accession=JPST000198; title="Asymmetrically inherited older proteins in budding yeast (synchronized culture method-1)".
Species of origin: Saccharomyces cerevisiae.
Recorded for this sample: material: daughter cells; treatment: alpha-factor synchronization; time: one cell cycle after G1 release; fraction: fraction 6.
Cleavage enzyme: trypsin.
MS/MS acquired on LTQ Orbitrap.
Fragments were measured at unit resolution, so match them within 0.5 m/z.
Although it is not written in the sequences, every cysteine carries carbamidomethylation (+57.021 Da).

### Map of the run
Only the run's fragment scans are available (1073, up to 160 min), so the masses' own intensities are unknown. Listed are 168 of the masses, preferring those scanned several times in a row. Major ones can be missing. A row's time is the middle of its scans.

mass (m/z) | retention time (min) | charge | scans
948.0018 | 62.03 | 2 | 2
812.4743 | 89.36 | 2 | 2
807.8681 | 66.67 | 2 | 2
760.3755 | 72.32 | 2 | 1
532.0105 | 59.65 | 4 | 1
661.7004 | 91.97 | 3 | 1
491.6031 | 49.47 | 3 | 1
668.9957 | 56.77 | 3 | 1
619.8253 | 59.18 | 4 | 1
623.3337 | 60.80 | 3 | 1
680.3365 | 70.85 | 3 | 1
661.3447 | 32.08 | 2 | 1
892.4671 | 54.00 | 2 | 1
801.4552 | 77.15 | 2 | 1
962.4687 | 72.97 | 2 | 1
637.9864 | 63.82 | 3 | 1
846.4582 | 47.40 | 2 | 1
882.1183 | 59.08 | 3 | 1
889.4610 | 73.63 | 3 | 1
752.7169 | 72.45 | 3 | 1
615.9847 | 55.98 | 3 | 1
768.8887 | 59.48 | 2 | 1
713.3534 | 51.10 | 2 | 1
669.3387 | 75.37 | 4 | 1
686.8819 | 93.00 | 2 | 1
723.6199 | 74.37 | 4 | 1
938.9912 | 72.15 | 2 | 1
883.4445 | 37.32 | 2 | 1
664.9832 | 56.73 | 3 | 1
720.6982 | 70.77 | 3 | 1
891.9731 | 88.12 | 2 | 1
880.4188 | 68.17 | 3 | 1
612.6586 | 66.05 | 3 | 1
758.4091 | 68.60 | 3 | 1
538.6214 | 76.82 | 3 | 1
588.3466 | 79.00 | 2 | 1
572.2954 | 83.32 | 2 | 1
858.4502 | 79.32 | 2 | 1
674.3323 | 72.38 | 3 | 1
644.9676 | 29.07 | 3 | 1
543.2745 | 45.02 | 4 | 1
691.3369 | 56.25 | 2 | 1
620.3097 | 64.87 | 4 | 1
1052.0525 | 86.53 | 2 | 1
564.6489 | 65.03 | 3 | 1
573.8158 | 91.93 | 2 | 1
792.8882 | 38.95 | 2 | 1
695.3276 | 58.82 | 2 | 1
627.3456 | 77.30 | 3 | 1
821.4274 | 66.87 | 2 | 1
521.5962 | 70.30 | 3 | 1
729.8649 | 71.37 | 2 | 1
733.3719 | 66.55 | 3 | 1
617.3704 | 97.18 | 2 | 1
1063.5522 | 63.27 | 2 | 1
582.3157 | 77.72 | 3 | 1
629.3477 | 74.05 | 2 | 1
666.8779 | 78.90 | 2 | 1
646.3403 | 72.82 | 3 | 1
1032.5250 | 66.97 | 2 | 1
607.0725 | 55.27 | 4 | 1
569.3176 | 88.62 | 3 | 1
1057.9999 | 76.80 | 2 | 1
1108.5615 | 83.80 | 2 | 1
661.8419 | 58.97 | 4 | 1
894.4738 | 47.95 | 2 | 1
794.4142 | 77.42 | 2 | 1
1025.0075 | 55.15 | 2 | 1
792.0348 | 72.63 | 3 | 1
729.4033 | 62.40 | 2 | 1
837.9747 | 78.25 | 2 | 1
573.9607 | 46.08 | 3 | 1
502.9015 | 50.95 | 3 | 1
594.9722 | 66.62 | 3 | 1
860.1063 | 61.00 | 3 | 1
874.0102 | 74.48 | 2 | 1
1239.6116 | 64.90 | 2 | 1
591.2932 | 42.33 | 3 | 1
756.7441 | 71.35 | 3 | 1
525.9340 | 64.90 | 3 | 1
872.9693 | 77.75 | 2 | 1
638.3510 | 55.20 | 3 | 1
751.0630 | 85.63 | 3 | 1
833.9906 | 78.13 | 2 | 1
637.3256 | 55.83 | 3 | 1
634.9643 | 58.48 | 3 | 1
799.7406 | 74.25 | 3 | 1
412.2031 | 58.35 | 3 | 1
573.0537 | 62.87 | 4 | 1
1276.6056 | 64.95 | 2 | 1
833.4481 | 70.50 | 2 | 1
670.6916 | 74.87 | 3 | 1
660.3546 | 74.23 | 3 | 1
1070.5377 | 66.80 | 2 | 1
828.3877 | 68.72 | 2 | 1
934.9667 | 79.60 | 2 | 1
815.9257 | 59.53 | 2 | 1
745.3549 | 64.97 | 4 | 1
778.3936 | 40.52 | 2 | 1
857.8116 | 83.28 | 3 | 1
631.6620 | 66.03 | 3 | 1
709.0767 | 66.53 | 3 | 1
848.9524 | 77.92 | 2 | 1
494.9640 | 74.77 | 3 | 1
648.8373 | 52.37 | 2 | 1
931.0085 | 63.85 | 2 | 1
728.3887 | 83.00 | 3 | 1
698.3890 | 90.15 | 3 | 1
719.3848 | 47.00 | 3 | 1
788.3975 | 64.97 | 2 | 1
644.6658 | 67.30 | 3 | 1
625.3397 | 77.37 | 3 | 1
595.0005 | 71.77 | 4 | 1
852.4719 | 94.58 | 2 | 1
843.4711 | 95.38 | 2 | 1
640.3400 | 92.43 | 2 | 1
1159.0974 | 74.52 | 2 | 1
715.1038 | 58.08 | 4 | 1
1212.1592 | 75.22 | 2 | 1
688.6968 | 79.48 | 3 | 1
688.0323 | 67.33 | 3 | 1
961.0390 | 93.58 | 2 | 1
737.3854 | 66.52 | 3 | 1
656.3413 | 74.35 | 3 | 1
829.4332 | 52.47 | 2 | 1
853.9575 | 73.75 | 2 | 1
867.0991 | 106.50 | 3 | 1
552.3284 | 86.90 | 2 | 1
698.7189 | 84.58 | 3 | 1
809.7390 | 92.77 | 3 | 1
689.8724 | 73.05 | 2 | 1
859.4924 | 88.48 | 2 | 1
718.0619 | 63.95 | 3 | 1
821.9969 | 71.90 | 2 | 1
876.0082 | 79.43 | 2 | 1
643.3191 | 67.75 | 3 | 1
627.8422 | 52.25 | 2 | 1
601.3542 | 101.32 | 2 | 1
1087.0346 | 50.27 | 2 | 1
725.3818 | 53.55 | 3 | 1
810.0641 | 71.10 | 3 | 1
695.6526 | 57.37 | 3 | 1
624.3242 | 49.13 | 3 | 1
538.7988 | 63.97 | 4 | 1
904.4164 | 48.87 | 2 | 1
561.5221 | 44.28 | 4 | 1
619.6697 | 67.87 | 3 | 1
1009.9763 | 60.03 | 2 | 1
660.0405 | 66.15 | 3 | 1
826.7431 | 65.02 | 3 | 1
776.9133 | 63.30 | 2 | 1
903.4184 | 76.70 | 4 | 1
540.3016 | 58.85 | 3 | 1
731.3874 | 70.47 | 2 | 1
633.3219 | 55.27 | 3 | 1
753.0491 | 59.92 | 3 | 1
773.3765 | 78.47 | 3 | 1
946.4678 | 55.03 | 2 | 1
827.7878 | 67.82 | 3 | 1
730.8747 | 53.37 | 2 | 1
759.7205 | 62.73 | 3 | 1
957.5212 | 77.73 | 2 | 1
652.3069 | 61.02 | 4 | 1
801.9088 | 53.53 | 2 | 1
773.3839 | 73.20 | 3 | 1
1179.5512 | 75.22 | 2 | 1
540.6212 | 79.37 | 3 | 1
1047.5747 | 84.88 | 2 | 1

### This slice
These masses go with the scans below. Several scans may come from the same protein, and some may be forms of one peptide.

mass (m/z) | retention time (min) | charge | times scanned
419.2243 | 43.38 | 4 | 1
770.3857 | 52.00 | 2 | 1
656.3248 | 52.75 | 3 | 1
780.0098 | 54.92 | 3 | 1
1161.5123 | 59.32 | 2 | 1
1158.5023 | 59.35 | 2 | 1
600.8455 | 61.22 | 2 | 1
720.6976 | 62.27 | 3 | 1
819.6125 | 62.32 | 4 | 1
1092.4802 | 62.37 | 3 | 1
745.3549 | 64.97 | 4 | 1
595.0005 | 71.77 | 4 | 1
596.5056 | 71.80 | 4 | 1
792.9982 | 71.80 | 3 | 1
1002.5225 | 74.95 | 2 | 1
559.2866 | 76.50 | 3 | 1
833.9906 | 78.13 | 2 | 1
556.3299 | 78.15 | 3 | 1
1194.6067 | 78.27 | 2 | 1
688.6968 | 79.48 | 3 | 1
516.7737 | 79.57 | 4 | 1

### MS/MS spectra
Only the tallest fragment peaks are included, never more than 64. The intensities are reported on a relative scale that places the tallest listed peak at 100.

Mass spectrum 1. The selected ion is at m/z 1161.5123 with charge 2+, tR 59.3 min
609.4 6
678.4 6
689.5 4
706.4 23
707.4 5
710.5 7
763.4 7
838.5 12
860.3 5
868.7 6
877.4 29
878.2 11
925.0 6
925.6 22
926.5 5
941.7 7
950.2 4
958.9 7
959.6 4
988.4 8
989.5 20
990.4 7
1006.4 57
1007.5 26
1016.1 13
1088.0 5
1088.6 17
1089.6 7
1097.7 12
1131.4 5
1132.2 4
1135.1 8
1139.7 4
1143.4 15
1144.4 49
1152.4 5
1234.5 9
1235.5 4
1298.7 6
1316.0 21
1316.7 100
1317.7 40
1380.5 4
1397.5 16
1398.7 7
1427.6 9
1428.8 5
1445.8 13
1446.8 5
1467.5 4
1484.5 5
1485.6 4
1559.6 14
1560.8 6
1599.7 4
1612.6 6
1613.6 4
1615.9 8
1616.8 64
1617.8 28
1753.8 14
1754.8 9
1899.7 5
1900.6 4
Annotated peaks:
1316.7 y12
1616.8 y15
1006.4 b9
1317.7 y12 M+1
877.4 b8
1617.8 y15 M+1
1007.5 b9 M+1
706.4 b6
925.6 y9
989.5 b9-NH3
1088.6 y10
1397.5 b12
1559.6 y14
1753.8 y16
1016.1 y18 2+
1445.8 y13
838.5 y8
1097.7 y19 2+
878.2 b8 M+1
1754.8 y16 M+1
1234.5 b11
1427.6 y13-H2O
988.4 b9-H2O
958.9 y17 2+
1398.7 b12 M+1
710.5 y6
990.4 b9-NH3 M+1
763.4 b7
1089.6 y10 M+1
1298.7 y12-H2O
609.4 y5
1612.6 b15
1560.8 y14 M+1
678.4 a6
1446.8 y13 M+1
860.3 b8-NH3
1428.8 y13-H2O M+1
1899.7 b18
926.5 y9 M+1
707.4 b6 M+1
1613.6 b15 M+1
1380.5 b12-NH3
1599.7 y15-NH3
1235.5 b11 M+1
1900.6 b18 M+1
Call: AGYNYHGNEPMYSGATGEELR[+6.0201], 99%
From: DNA-directed RNA polymerase I subunit RPA135 (RPA135, P22138)

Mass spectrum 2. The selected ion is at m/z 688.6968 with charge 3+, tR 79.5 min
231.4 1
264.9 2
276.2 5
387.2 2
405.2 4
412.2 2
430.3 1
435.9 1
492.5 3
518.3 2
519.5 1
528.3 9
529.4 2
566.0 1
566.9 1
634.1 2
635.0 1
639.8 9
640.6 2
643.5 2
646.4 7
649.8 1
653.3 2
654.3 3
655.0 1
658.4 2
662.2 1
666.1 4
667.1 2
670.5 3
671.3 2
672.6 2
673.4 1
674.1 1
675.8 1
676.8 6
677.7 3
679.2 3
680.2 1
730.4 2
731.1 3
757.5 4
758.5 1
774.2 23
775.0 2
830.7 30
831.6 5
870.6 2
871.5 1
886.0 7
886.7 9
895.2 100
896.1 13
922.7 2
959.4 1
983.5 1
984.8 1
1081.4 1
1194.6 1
Annotated peaks:
895.2 y15 2+
830.7 y14 2+
774.2 y13 2+
528.3 y4
886.7 y15-NH3 2+
639.8 y16 3+
886.0 y15-H2O 2+
276.2 b2
405.2 b3
666.1 y11 2+
757.5 y6
654.3 b11 2+
492.5 y8 2+
643.5 y5
264.9 y4 2+
870.6 y7
529.4 y4 M+1
518.3 b4
1194.6 b10
871.5 y7 M+1
758.5 y6 M+1
Call: FKEISEAFEILNDPQKR, 99%
From: Protein SIS1 (SIS1, P25294)

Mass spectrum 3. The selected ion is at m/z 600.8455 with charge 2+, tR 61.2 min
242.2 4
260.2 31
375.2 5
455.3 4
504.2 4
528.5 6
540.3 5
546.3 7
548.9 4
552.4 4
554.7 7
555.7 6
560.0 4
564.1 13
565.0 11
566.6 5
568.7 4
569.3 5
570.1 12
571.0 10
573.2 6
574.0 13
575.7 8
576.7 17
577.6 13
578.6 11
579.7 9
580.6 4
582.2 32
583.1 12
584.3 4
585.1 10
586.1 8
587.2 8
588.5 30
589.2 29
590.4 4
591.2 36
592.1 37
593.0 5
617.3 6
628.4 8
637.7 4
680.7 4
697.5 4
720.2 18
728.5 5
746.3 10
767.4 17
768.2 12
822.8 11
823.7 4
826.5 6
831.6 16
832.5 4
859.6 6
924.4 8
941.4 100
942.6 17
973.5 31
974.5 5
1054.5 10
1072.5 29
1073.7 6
Annotated peaks:
941.4 b8
592.1 p-H2O 2+
260.2 y2
973.5 y8
1072.5 y9
942.6 b8 M+1
1054.5 b9
746.3 y6
924.4 b8-NH3
859.6 y7
1073.7 y9 M+1
617.3 y5
826.5 b7
375.2 y3
974.5 y8 M+1
242.2 y2-H2O
584.3 b5
504.2 y4
697.5 b6
455.3 b4
Call: KVNIELEDLK, 99%
From: AP-1 complex subunit mu-1-I (APM1, Q00776)

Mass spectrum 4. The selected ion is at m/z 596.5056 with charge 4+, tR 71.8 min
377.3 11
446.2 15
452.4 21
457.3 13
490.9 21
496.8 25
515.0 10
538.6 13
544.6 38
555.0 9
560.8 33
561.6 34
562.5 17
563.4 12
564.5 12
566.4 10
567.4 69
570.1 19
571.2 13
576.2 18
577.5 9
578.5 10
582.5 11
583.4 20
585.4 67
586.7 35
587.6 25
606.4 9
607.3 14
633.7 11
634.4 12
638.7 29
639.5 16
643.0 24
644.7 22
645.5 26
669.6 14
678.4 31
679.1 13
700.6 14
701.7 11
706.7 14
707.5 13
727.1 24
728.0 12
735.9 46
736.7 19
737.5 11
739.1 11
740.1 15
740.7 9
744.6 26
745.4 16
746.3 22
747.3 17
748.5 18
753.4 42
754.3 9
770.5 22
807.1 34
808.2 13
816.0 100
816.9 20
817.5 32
Annotated peaks:
816.0 b14 2+
567.4 y5
735.9 y12 2+ or b13 2+
753.4 y6
544.6 b14 3+
678.4 b12 2+
643.0 b11 2+
452.4 y4
607.3 b10 2+
754.3 y6 M+1
Call: QHMANEMAHYAADCWDGELK[+6.0201], 99%
From: Glycine--tRNA ligase 1, mitochondrial (GRS1, P38088)

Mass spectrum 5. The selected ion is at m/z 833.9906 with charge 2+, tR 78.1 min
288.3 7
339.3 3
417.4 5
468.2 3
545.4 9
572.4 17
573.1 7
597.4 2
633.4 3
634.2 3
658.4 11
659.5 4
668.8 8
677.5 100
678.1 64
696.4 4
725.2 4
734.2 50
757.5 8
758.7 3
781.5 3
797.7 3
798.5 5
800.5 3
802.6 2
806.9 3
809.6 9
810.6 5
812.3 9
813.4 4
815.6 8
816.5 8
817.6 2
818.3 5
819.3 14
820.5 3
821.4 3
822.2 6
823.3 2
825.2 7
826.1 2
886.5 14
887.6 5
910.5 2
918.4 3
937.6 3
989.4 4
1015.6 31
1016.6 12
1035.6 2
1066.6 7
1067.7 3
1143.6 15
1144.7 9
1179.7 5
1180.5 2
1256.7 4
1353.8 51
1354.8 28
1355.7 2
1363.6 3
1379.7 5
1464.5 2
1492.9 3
Annotated peaks:
677.5 y11 2+
1353.8 y11
734.2 y12 2+
1015.6 y8
1354.8 y11 M+1
572.4 y9 2+
1143.6 y9
886.5 y7
1016.6 y8 M+1
658.4 y5
1144.7 y9 M+1
545.4 y4
757.5 y6
288.3 y2
825.2 p-H2O 2+
887.6 y7 M+1
1379.7 b12
417.4 y3
1256.7 y10
659.5 y5 M+1
758.7 y6 M+1
1492.9 b13
781.5 b7
910.5 b8
Call: TVIPIKEEVLQEIR, 50%; TVIPLKEEVLQEIR, 50%
From: Protein ASG7 (ASG7, P46993)

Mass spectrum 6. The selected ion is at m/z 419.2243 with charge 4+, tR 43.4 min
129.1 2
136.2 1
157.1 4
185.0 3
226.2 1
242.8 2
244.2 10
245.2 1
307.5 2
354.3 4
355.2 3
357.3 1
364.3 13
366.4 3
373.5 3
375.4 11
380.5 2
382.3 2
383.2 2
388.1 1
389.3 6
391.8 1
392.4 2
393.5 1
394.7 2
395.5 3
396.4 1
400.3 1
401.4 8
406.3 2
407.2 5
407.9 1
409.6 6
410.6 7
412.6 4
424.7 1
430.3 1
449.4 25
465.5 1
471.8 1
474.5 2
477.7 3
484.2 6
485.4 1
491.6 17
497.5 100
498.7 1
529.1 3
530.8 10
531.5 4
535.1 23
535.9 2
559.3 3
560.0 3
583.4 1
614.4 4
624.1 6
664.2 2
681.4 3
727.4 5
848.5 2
Annotated peaks:
497.5 y13 3+
449.4 y8 2+
535.1 y14 3+
491.6 y13-H2O 3+
364.3 y6 2+
530.8 y9 2+
244.2 y2
389.3 b7 2+
624.1 y11 2+
727.4 y6
614.4 b6
559.3 y10 2+
185.0 b2
681.4 y12 2+
Call: ALKDEGYAVPEKEPK, 99%
From: rRNA-processing protein FYV7 (FYV7, Q12247)

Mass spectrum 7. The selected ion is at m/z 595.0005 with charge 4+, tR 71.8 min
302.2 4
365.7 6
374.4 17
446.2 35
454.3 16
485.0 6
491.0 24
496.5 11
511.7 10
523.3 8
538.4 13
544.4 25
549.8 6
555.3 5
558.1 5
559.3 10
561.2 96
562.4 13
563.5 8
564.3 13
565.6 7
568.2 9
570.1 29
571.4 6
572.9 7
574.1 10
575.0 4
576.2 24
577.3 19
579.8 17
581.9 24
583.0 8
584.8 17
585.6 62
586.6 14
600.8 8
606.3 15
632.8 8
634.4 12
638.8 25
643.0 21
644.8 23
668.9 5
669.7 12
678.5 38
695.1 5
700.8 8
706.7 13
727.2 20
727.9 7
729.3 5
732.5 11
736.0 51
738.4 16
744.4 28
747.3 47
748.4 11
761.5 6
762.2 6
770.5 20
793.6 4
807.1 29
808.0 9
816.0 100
Against scan 4, the neutral mass is about 6.02 Da lighter. Recurring here: scan 4's b11 2+, b12 2+ and b14 2+. Shifted by that mass: that scan's y4 to 446.2, y5 to 561.2, y6 to 747.3.
Annotated peaks:
816.0 b14 2+
561.2 y5
736.0 b13 2+
747.3 y6
678.5 b12 2+
446.2 y4
643.0 b11 2+
374.4 y6 2+
454.3 y7 2+
562.4 y5 M+1
748.4 y6 M+1
729.3 y6-H2O
Call: QHMANEMAHYAADCWDGELK, 99%
From: Glycine--tRNA ligase 1, mitochondrial (GRS1, P38088)

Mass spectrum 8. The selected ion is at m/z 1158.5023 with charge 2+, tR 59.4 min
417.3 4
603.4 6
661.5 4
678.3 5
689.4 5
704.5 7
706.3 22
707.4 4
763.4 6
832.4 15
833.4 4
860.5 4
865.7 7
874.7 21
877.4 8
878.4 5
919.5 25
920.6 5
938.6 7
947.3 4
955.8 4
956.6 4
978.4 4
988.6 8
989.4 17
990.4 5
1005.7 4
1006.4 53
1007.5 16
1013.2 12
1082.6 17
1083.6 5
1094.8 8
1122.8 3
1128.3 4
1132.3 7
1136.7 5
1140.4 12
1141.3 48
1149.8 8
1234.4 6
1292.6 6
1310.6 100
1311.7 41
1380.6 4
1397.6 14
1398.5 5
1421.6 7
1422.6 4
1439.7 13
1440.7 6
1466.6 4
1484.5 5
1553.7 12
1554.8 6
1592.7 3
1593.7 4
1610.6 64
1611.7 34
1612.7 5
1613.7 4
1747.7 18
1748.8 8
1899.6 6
Against scan 1, the neutral mass is about 6.02 Da lighter. The peaks in common include that scan's b6, b7, b8, b9, b11, b12 and b15. Shifted by that mass: scan 1's y5 to 603.4, y6 to 704.5, y8 to 832.4, y9 to 919.5, y10 to 1082.6.
Annotated peaks:
1310.6 y12
1610.6 y15
1006.4 b9
1311.7 y12 M+1
1611.7 y15 M+1
919.5 y9
706.3 b6
874.7 y16 2+
1747.7 y16
989.4 b9-NH3
1082.6 y10
1007.5 b9 M+1
832.4 y8
1397.6 b12
1439.7 y13
1553.7 y14
1013.2 y18 2+
1094.8 y19 2+
877.4 b8
988.6 b9-H2O
1748.8 y16 M+1
704.5 y6
1421.6 y13-H2O
1234.4 b11
1440.7 y13 M+1
603.4 y5
763.4 b7
1554.8 y14 M+1
1292.6 y12-H2O
878.4 b8 M+1
1612.7 b15
678.3 a6
689.4 b6-NH3
920.6 y9 M+1
1398.5 b12 M+1
1484.5 b13
1083.6 y10 M+1
990.4 b9-NH3 M+1
417.3 y3
978.4 a9
1380.6 b12-NH3
707.4 b6 M+1
1466.6 b13-H2O
833.4 y8 M+1
860.5 b8-NH3
1593.7 y15-NH3
1613.7 b15 M+1
1592.7 y15-H2O
Call: AGYNYHGNEPMYSGATGEELR, 99%
From: DNA-directed RNA polymerase I subunit RPA135 (RPA135, P22138)

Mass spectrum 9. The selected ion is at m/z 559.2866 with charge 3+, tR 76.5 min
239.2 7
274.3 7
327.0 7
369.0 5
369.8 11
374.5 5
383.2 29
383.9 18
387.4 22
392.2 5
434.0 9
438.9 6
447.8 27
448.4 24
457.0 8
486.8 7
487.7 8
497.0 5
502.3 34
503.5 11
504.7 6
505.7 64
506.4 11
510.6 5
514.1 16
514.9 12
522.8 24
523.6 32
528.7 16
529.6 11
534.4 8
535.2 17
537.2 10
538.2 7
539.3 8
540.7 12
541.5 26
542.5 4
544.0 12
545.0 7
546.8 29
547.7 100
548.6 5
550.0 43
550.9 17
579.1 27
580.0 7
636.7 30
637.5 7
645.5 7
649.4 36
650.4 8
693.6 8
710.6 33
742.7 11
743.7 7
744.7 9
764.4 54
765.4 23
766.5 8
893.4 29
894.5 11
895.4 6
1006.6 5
Annotated peaks:
764.4 y6
649.4 y5
502.3 y4
710.6 y11 2+
893.4 y7
765.4 y6 M+1
387.4 y3
514.1 b8 2+
503.5 y4 M+1
650.4 y5 M+1
457.0 b7 2+
239.2 b2-H2O
274.3 y2
645.5 b10 2+
1006.6 y8
Call: QKHEFLEDFDLVR, 99%
From: Structural maintenance of chromosomes protein 2 (SMC2, P38989)

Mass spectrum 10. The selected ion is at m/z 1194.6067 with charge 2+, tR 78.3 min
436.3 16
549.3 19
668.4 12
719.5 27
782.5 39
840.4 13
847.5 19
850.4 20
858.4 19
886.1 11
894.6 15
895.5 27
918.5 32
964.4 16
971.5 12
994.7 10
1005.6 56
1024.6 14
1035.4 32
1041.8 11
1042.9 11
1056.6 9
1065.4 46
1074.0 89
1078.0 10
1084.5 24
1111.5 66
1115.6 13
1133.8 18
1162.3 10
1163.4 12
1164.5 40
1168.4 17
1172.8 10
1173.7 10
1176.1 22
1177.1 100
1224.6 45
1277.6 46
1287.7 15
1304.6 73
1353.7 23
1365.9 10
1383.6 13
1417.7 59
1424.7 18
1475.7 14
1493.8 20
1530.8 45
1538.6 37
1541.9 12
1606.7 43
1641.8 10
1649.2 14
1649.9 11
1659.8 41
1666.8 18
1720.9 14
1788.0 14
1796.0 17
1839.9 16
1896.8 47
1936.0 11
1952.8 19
Annotated peaks:
1074.0 y19 2+
1111.5 y10
1005.6 y18 2+
1896.8 y17
1277.6 b11
1224.6 y11
1606.7 b14
1164.5 b10
782.5 y7
1538.6 y14
1035.4 b9
895.5 y8
1353.7 y12
850.4 b7
1493.8 b13
1424.7 y13
1666.8 y15
1796.0 y16
964.4 b8
1475.7 b13-H2O
1024.6 y9
1720.9 b15
668.4 y6
1078.0 b19 2+
Call: IQHLTEQNAELSEINSSFLSK, 99%
From: E3 ubiquitin-protein ligase BRE1 (BRE1, Q07457)

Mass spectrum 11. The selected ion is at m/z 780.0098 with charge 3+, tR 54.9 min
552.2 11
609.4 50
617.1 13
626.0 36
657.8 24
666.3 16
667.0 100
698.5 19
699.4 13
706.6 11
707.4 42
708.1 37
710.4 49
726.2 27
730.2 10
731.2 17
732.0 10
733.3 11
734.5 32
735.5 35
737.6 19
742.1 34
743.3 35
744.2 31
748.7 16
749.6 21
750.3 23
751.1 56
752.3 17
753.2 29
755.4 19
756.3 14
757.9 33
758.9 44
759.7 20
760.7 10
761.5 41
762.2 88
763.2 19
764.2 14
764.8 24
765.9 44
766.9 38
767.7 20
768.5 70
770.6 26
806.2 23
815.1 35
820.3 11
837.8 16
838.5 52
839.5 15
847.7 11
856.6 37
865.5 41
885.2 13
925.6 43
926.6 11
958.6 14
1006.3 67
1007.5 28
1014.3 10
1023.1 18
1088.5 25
Against scan 1, the neutral mass is about 16.00 Da heavier. Recurring here: scan 1's y5, y6, y8 and y9.
Annotated peaks:
667.0 y12 2+
751.1 b13 2+
838.5 y8
609.4 y5
710.4 y6
925.6 y9
707.4 b12 2+
865.5 b16 2+
626.0 b11 2+
815.1 b15 2+
1023.1 b19 2+
839.5 y8 M+1
926.6 y9 M+1
Call: AGYNYHGNEPM[+15.9949]YSGATGEELR[+6.0201], 90%; AGYNYHGNEP[+15.9949]MYSGATGEELR[+6.0201], 10%
From: DNA-directed RNA polymerase I subunit RPA135 (RPA135, P22138)

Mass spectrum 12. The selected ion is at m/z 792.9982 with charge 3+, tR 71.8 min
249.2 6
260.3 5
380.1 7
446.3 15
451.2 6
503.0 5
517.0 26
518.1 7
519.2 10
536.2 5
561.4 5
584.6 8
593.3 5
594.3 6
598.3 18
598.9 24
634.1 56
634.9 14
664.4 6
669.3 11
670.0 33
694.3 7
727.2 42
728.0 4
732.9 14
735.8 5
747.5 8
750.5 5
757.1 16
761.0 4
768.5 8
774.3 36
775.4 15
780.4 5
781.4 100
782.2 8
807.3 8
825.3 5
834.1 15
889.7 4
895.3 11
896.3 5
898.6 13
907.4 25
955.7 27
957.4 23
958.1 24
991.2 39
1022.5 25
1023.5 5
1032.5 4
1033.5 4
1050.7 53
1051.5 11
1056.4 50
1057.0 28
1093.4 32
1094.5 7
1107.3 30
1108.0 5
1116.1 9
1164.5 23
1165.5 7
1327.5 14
Same neutral mass as scan 7, at another charge and at about the same time. Shared peaks include scan 7's b13 2+, y4, y5 and y6.
Annotated peaks:
1056.4 y18 2+
991.2 y17 2+
1093.4 y9
955.7 y16 2+
1022.5 y8
907.4 y7
1164.5 y10
957.4 b16-H2O 2+
598.3 b10-H2O 2+
446.3 y4
834.1 y14 2+
1327.5 y11
732.9 y12 2+
898.6 y15 2+
669.3 b12-H2O 2+
895.3 b8-H2O
1116.1 b19 2+ or y19-H2O 2+
747.5 y6
768.5 y13 2+
1094.5 y9 M+1
1165.5 y10 M+1
380.1 b3-NH3
694.3 b6-NH3
249.2 b2-NH3
451.2 b4-NH3
664.4 y11 2+
561.4 y5
260.3 y2
1023.5 y8 M+1
735.8 b13 2+
896.3 b8-H2O M+1
1032.5 b9-H2O
Call: QHMANEMAHYAADCWDGELK, 99%
From: Glycine--tRNA ligase 1, mitochondrial (GRS1, P38088)

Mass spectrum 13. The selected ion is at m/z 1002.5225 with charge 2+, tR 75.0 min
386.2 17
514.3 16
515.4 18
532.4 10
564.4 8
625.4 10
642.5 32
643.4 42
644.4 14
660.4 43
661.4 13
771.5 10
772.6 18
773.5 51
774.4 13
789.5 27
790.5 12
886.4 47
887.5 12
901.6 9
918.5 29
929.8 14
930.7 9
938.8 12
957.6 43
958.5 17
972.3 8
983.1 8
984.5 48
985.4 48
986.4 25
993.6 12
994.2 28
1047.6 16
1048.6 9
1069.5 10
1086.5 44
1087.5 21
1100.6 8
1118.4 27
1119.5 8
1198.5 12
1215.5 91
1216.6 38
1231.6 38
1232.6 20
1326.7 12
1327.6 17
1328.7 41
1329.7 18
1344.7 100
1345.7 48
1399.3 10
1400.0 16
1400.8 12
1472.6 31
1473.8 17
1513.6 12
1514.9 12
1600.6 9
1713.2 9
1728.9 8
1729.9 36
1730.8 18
Annotated peaks:
1344.7 b12
1215.5 y10
773.5 y6
1345.7 b12 M+1
886.4 y7
1086.5 y9
957.6 y8
660.4 y5
1328.7 y11
1216.6 y10 M+1
1231.6 b11
1729.9 b15
1472.6 b13
918.5 b8
789.5 b7
1118.4 b10
1087.5 y9 M+1
1232.6 b11 M+1
1329.7 y11 M+1
1730.8 b15 M+1
958.5 y8 M+1
1473.8 b13 M+1
386.2 y3-H2O
1327.6 b12-NH3
1047.6 b9
1400.0 y12
514.3 y4-H2O
661.4 y5 M+1
774.4 y6 M+1
1326.7 b12-H2O
1198.5 y10-NH3
993.6 p-H2O 2+
887.5 y7 M+1
790.5 b7 M+1
1513.6 y13
1069.5 y9-NH3
771.5 b7-H2O
532.4 y4
1600.6 b14
901.6 b8-NH3
1048.6 b9 M+1
1728.9 y15
1119.5 b10 M+1
1100.6 b10-H2O
Call: KFSQNAIEEALIQQEQK, 99%
From: Acyl-CoA desaturase 1 (OLE1, P21147)

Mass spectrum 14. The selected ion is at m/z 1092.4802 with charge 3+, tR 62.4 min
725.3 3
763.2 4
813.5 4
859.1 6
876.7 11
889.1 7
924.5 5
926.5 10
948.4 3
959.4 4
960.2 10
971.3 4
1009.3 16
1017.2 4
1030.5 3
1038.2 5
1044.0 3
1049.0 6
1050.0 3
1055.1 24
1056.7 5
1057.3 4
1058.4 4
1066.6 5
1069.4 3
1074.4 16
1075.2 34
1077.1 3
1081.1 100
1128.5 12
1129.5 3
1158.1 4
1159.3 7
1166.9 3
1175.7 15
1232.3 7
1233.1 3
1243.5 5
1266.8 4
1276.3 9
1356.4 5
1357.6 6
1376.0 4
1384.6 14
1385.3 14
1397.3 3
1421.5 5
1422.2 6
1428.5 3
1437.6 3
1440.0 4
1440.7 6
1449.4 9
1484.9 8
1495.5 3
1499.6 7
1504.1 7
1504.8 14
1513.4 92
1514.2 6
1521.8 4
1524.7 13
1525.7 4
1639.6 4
Annotated peaks:
1513.4 y29 2+
1055.1 y30 3+
1074.4 b21 2+
1009.3 y29 3+ or y19 2+
1175.7 b23 2+
1384.6 y26 2+
1524.7 y14
1128.5 y10
876.7 b17 2+
926.5 y8
960.2 y18 2+
1276.3 y24 2+
1449.4 y27 2+
889.1 y16 2+
1357.6 b13
1421.5 b27 2+
1066.6 y20 2+
924.5 y17 2+
1243.5 y11
1525.7 y14 M+1
1639.6 y15
813.5 y7
1521.8 b29 2+
959.4 b9
1129.5 y10 M+1
1030.5 b10
725.3 b7
1428.5 b14
1437.6 y13
Call: LHGAEGCSFANNVAAHDSGHDSDLSYESLSK, 99%
From: Alpha-1,2-mannosyltransferase MNN5 (MNN5, P46982)

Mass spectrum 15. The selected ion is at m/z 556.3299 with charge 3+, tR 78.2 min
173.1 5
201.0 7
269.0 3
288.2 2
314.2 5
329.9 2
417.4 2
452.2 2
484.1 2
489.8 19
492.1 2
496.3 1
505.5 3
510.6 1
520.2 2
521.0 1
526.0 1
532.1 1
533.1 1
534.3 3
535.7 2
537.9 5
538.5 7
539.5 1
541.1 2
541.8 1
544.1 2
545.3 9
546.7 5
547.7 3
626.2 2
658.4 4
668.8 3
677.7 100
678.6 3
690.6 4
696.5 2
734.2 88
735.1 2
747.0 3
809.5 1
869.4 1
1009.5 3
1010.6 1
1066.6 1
Annotated peaks:
677.7 y11 2+
734.2 y12 2+
489.8 y12 3+
545.3 y4
201.0 b2
314.2 b3
173.1 a2
690.6 b12 2+
658.4 y5
505.5 b9 2+
747.0 b13 2+
1009.5 b9
417.4 y3
329.9 y5 2+
1010.6 b9 M+1
Call: TVIPIKEEVLQEIR, 50%; TVIPLKEEVLQEIR, 50%
From: Protein ASG7 (ASG7, P46993)

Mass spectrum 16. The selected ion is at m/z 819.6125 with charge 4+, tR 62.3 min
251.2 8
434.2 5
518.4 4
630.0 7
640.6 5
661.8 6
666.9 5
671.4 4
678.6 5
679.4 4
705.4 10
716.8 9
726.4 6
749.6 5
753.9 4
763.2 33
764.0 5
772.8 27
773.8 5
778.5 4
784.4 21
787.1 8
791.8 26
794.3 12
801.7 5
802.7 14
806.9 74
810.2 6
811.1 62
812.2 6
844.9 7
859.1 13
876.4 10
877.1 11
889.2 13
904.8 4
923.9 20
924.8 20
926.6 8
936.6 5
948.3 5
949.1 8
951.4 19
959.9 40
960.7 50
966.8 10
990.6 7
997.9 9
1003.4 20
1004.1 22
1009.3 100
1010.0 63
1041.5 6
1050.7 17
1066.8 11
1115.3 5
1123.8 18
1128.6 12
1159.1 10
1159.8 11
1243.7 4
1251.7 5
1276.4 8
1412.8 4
The same neutral mass as scan 14, in a different charge state and at about the same time. Recurring here: scan 14's b17 2+, y8, y10, y11, y16 2+, y18 2+, y20 2+ and y24 2+.
Annotated peaks:
1009.3 y19 2+ or y29 3+
959.9 y18 2+
763.2 y14 2+
784.4 a8 or b23 3+
951.4 y18-NH3 2+ or y18-H2O 2+
1123.8 y21 2+
889.2 y16 2+
794.3 b8-H2O
1128.6 y10
1066.8 y20 2+
1159.1 y22 2+
876.4 b17 2+
966.8 y27 3+
716.8 b21 3+
251.2 b2
1276.4 y24 2+
926.6 y8
630.0 b12 2+
726.4 y6
1041.5 y9
434.2 y4
749.6 y21 3+
1412.8 b27-H2O 2+
1243.7 y11
679.4 b13 2+
Call: LHGAEGCSFANNVAAHDSGHDSDLSYESLSK, 99%
From: Alpha-1,2-mannosyltransferase MNN5 (MNN5, P46982)

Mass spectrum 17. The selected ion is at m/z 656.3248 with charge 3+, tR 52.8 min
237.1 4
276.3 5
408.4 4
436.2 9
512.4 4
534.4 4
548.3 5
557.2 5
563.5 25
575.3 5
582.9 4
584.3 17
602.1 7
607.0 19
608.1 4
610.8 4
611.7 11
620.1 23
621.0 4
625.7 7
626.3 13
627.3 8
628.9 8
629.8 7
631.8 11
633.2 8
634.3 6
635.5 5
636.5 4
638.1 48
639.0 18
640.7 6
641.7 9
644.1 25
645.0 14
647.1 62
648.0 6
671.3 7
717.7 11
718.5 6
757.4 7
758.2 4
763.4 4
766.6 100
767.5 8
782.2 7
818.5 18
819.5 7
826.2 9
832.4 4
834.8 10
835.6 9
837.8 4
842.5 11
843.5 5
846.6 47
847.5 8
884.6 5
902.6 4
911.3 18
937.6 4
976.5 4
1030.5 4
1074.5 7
Annotated peaks:
766.6 y13 2+
563.5 y9 2+ or b11-H2O 2+
717.7 y12 2+
842.5 b8
436.2 b4
884.6 y15 2+
1030.5 b10
937.6 y7
Call: AQVHPPPDSTLFHEEEK[+6.0201], 99%
From: Tricalbin-3 (TCB3, Q03640)

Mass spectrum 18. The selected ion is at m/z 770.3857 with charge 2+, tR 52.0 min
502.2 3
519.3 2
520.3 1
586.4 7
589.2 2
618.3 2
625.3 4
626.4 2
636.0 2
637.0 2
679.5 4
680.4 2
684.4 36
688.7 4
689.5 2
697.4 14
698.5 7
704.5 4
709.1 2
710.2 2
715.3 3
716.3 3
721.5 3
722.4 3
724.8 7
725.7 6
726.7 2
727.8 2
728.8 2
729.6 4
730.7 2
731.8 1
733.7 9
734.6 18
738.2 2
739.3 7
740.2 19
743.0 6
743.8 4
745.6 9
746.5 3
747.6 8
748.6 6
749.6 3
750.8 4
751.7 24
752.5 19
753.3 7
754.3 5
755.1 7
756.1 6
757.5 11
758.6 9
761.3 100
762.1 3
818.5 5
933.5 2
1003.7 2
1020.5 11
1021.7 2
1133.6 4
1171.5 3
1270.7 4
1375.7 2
Annotated peaks:
761.3 p-H2O 2+
684.4 y12 2+
734.6 y13 2+
697.4 b13 2+
1020.5 y9
818.5 y7
1133.6 y10
1270.7 y11
722.4 b7
519.3 y4
Call: ATPHISDSIVNEEK, 99%
From: Ribosomal lysine N-methyltransferase 3 (RKM3, P38222)

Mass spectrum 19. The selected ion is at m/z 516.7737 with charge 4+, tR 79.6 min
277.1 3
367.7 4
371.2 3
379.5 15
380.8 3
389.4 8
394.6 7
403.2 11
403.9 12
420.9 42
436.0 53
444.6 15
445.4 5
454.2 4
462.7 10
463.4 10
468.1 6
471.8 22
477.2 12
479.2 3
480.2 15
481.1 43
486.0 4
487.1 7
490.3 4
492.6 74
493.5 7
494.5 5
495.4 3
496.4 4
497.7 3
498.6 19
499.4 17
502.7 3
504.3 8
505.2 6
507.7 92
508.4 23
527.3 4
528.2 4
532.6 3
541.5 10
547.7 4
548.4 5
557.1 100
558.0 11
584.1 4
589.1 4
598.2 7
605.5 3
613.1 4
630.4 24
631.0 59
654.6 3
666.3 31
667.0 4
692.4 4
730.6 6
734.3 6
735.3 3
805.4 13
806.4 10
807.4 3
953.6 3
Annotated peaks:
557.1 y9 2+
492.6 y8 2+
436.0 y7 2+
420.9 y10 3+
666.3 y11 2+
630.4 y10 2+
444.6 y11 3+
379.5 y6 2+
805.4 b7
477.2 b8 2+
403.2 b7 2+
541.5 b9 2+
730.6 y12 2+
734.3 b6
735.3 b6 M+1
605.5 b5
Call: FKEISEAFEILNDPQKR, 99%
From: Protein SIS1 (SIS1, P25294)

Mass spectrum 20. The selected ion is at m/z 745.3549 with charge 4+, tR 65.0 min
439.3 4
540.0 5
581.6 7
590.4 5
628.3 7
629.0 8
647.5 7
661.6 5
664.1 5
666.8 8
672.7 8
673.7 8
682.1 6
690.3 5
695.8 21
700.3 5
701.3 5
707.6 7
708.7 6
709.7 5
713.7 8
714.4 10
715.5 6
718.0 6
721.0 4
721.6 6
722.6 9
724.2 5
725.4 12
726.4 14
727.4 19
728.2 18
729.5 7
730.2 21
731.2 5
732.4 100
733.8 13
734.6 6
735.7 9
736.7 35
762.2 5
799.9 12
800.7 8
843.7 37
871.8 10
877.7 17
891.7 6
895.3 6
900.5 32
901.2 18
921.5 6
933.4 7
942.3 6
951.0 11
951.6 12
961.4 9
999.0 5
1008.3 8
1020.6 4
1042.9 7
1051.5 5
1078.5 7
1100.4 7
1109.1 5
Annotated peaks:
843.7 y15 2+
900.5 y16 2+
877.7 y24 3+ or b8
799.9 y14 2+
951.0 y17 2+
961.4 y8
1078.5 b10
1109.1 y20 2+
1051.5 y19 2+
Call: YGKPNTTDSNTNSNASDHIQELTTELK, 90%
From: E3 ubiquitin-protein ligase BRE1 (BRE1, Q07457)

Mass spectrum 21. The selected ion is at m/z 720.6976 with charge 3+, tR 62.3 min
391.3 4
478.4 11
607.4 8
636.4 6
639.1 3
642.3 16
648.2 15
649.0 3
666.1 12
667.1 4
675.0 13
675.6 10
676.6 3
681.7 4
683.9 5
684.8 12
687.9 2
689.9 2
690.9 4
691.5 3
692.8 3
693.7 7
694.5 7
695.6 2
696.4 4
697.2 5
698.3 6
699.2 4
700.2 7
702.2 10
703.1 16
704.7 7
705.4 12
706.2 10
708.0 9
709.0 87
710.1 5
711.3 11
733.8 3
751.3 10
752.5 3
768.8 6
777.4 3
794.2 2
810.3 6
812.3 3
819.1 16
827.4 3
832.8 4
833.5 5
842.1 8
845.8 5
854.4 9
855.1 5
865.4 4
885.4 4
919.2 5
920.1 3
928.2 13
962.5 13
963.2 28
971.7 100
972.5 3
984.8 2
Annotated peaks:
705.4 b12 2+
478.4 y4
751.3 y7
607.4 y5
694.5 y6
865.4 y8
391.3 y3
695.6 y6 M+1
Call: VLSFACQPEK[+6.0201]ENGSESPLR[+6.0201], 40%; another sequence or form, 60%
From: Nucleolar complex protein 2 (NOC2, P39744), if the peptide is right

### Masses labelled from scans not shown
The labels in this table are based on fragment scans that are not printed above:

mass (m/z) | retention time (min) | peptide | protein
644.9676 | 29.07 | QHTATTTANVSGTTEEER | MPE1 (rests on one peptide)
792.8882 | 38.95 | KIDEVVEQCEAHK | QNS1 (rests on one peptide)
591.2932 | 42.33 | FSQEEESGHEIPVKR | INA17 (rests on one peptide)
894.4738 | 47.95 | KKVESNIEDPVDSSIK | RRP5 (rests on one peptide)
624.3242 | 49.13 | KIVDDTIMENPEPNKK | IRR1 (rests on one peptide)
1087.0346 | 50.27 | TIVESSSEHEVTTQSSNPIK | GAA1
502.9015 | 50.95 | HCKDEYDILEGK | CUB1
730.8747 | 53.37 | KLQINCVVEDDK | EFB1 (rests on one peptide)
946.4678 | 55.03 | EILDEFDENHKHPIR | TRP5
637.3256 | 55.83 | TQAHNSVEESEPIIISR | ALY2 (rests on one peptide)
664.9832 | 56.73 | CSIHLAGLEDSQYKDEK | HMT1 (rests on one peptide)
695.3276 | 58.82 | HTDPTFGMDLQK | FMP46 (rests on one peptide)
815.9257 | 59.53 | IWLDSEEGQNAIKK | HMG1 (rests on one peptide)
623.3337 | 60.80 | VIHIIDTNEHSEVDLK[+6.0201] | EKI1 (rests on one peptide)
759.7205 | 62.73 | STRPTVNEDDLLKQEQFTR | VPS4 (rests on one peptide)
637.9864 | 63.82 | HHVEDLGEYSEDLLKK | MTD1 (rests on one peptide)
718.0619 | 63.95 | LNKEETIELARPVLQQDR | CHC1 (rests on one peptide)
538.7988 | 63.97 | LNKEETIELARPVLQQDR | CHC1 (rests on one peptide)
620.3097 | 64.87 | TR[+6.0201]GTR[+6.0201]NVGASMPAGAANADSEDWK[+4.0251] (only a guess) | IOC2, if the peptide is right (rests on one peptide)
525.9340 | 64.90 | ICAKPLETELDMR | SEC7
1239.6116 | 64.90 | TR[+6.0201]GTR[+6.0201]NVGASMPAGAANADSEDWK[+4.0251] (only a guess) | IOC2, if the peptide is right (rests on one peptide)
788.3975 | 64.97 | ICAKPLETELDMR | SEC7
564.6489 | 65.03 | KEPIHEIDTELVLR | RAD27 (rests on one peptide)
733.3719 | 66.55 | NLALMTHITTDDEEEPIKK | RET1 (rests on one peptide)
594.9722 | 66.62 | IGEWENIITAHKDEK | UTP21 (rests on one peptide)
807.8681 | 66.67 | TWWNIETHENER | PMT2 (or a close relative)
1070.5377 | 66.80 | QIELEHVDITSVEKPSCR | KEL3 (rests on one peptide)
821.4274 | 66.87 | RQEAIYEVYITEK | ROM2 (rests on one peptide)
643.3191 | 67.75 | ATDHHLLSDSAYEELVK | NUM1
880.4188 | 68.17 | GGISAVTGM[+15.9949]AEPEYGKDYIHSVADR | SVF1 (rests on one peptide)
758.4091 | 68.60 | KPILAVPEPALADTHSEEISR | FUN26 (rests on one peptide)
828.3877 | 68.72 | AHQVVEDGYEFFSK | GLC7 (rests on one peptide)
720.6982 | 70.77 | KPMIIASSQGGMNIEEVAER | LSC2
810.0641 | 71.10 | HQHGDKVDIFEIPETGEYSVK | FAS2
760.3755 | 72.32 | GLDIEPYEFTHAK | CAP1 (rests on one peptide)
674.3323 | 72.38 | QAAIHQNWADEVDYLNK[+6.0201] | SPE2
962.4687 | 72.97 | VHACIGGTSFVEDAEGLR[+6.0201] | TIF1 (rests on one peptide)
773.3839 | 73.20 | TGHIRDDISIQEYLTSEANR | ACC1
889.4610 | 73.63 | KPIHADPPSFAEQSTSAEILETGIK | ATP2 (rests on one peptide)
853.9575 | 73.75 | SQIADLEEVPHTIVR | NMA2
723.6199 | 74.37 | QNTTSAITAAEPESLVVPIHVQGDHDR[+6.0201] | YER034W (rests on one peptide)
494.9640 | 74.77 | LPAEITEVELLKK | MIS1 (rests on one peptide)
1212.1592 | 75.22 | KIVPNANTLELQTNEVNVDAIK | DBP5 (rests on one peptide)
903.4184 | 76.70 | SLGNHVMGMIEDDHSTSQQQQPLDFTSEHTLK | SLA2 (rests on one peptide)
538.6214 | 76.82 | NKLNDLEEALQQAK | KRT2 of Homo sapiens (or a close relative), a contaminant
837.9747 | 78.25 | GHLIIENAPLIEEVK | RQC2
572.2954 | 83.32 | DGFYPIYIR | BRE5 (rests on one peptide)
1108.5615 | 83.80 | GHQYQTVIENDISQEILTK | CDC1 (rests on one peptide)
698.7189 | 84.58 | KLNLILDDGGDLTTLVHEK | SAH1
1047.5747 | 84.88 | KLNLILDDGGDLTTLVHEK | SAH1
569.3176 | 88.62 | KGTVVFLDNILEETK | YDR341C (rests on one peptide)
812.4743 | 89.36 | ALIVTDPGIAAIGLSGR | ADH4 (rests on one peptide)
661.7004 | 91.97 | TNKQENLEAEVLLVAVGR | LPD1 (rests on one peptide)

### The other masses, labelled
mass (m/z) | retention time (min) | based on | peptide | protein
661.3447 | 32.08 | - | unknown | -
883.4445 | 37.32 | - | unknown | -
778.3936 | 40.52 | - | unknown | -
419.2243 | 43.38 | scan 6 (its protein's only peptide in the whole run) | ALKDEGYAVPEKEPK | FYV7 (rests on one peptide)
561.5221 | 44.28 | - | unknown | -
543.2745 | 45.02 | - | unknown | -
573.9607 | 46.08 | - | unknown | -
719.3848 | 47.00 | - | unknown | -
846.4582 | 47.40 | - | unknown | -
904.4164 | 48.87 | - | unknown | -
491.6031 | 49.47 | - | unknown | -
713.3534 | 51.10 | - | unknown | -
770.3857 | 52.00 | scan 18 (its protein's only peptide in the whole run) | ATPHISDSIVNEEK | RKM3 (rests on one peptide)
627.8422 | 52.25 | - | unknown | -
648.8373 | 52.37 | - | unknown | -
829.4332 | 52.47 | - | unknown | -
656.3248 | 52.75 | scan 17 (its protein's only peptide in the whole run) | AQVHPPPDSTLFHEEEK[+6.0201] | TCB3 (rests on one peptide)
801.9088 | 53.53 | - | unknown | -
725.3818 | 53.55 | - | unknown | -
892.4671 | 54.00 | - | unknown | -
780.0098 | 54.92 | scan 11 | AGYNYHGNEPM[+15.9949]YSGATGEELR[+6.0201] (site uncertain) | RPA135
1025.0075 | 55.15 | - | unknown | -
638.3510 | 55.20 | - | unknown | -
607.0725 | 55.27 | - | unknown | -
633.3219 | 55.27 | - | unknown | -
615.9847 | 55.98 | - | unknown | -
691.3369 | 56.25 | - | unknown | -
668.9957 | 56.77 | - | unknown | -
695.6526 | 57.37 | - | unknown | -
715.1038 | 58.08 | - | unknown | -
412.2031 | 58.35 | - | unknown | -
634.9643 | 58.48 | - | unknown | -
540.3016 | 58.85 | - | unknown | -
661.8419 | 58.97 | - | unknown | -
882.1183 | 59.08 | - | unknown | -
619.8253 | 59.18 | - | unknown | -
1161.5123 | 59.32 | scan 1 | AGYNYHGNEPMYSGATGEELR[+6.0201] | RPA135
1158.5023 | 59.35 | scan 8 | AGYNYHGNEPMYSGATGEELR | RPA135
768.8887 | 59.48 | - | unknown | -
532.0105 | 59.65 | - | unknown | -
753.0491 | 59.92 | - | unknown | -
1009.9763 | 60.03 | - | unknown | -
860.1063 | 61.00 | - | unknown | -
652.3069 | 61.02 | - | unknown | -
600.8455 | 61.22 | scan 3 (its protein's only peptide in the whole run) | KVNIELEDLK | APM1 (rests on one peptide)
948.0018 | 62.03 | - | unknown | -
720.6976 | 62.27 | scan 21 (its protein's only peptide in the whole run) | VLSFACQPEK[+6.0201]ENGSESPLR[+6.0201] (only a guess) | NOC2, if the peptide is right (rests on one peptide)
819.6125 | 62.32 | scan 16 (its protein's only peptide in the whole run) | LHGAEGCSFANNVAAHDSGHDSDLSYESLSK | MNN5 (rests on one peptide)
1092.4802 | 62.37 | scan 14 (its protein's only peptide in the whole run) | LHGAEGCSFANNVAAHDSGHDSDLSYESLSK | MNN5 (rests on one peptide)
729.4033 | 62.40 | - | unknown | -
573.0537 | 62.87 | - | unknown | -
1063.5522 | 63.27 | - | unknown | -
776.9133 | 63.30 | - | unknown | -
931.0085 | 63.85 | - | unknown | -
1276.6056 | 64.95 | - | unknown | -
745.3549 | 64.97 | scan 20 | YGKPNTTDSNTNSNASDHIQELTTELK | BRE1
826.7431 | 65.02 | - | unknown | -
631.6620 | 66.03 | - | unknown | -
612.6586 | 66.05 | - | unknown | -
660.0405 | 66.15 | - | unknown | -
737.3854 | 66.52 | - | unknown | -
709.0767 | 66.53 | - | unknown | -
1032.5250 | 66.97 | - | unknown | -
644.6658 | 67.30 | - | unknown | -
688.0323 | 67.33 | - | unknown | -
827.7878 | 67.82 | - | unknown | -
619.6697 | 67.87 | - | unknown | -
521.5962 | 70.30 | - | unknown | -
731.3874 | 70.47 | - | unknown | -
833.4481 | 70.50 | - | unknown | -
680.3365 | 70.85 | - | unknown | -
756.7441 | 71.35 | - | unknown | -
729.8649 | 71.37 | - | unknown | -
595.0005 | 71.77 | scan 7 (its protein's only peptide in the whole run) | QHMANEMAHYAADCWDGELK | GRS1 (rests on one peptide)
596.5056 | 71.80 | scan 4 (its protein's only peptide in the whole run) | QHMANEMAHYAADCWDGELK[+6.0201] | GRS1 (rests on one peptide)
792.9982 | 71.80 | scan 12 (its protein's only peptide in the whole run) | QHMANEMAHYAADCWDGELK | GRS1 (rests on one peptide)
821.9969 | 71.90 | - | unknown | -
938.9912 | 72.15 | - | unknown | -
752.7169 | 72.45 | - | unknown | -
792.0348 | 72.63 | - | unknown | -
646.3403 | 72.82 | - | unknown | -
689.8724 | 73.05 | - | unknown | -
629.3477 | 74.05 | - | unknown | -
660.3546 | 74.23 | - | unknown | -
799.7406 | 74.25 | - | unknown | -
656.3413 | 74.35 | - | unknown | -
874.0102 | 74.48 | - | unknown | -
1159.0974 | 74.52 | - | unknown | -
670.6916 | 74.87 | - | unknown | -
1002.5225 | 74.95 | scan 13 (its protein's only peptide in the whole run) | KFSQNAIEEALIQQEQK | OLE1 (rests on one peptide)
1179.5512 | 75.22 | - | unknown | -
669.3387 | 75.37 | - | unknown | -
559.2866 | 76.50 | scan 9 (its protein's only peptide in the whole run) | QKHEFLEDFDLVR | SMC2 (rests on one peptide)
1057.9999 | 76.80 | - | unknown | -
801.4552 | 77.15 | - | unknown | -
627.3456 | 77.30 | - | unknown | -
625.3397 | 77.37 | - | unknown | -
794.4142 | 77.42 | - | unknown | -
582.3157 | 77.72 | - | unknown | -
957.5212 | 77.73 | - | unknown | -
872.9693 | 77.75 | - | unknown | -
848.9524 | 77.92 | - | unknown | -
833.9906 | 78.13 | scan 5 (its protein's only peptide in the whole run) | TVIPIKEEVLQEIR (I or L uncertain) | ASG7 (rests on one peptide)
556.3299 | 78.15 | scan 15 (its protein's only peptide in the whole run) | TVIPIKEEVLQEIR (I or L uncertain) | ASG7 (rests on one peptide)
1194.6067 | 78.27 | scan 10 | IQHLTEQNAELSEINSSFLSK | BRE1
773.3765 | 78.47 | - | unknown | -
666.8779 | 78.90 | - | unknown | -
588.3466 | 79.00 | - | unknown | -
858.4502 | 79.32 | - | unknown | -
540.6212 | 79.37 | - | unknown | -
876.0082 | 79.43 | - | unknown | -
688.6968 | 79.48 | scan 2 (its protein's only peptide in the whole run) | FKEISEAFEILNDPQKR | SIS1 (rests on one peptide)
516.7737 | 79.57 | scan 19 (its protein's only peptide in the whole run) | FKEISEAFEILNDPQKR | SIS1 (rests on one peptide)
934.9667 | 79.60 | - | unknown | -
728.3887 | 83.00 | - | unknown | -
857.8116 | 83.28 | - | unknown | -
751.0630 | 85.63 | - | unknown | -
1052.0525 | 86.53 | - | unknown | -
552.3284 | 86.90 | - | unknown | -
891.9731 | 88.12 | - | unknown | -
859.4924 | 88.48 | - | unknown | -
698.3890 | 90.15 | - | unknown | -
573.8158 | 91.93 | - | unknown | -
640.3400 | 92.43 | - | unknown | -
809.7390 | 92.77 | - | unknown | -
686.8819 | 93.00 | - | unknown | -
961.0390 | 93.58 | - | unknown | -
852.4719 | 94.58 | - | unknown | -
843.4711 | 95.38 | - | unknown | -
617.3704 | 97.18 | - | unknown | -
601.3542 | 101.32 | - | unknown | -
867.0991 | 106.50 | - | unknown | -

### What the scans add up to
- Scans 10 and 20: 2 peptides of E3 ubiquitin-protein ligase BRE1 (BRE1, Q07457). These scans cover residues 118-144 and 324-344 of its 700 residues.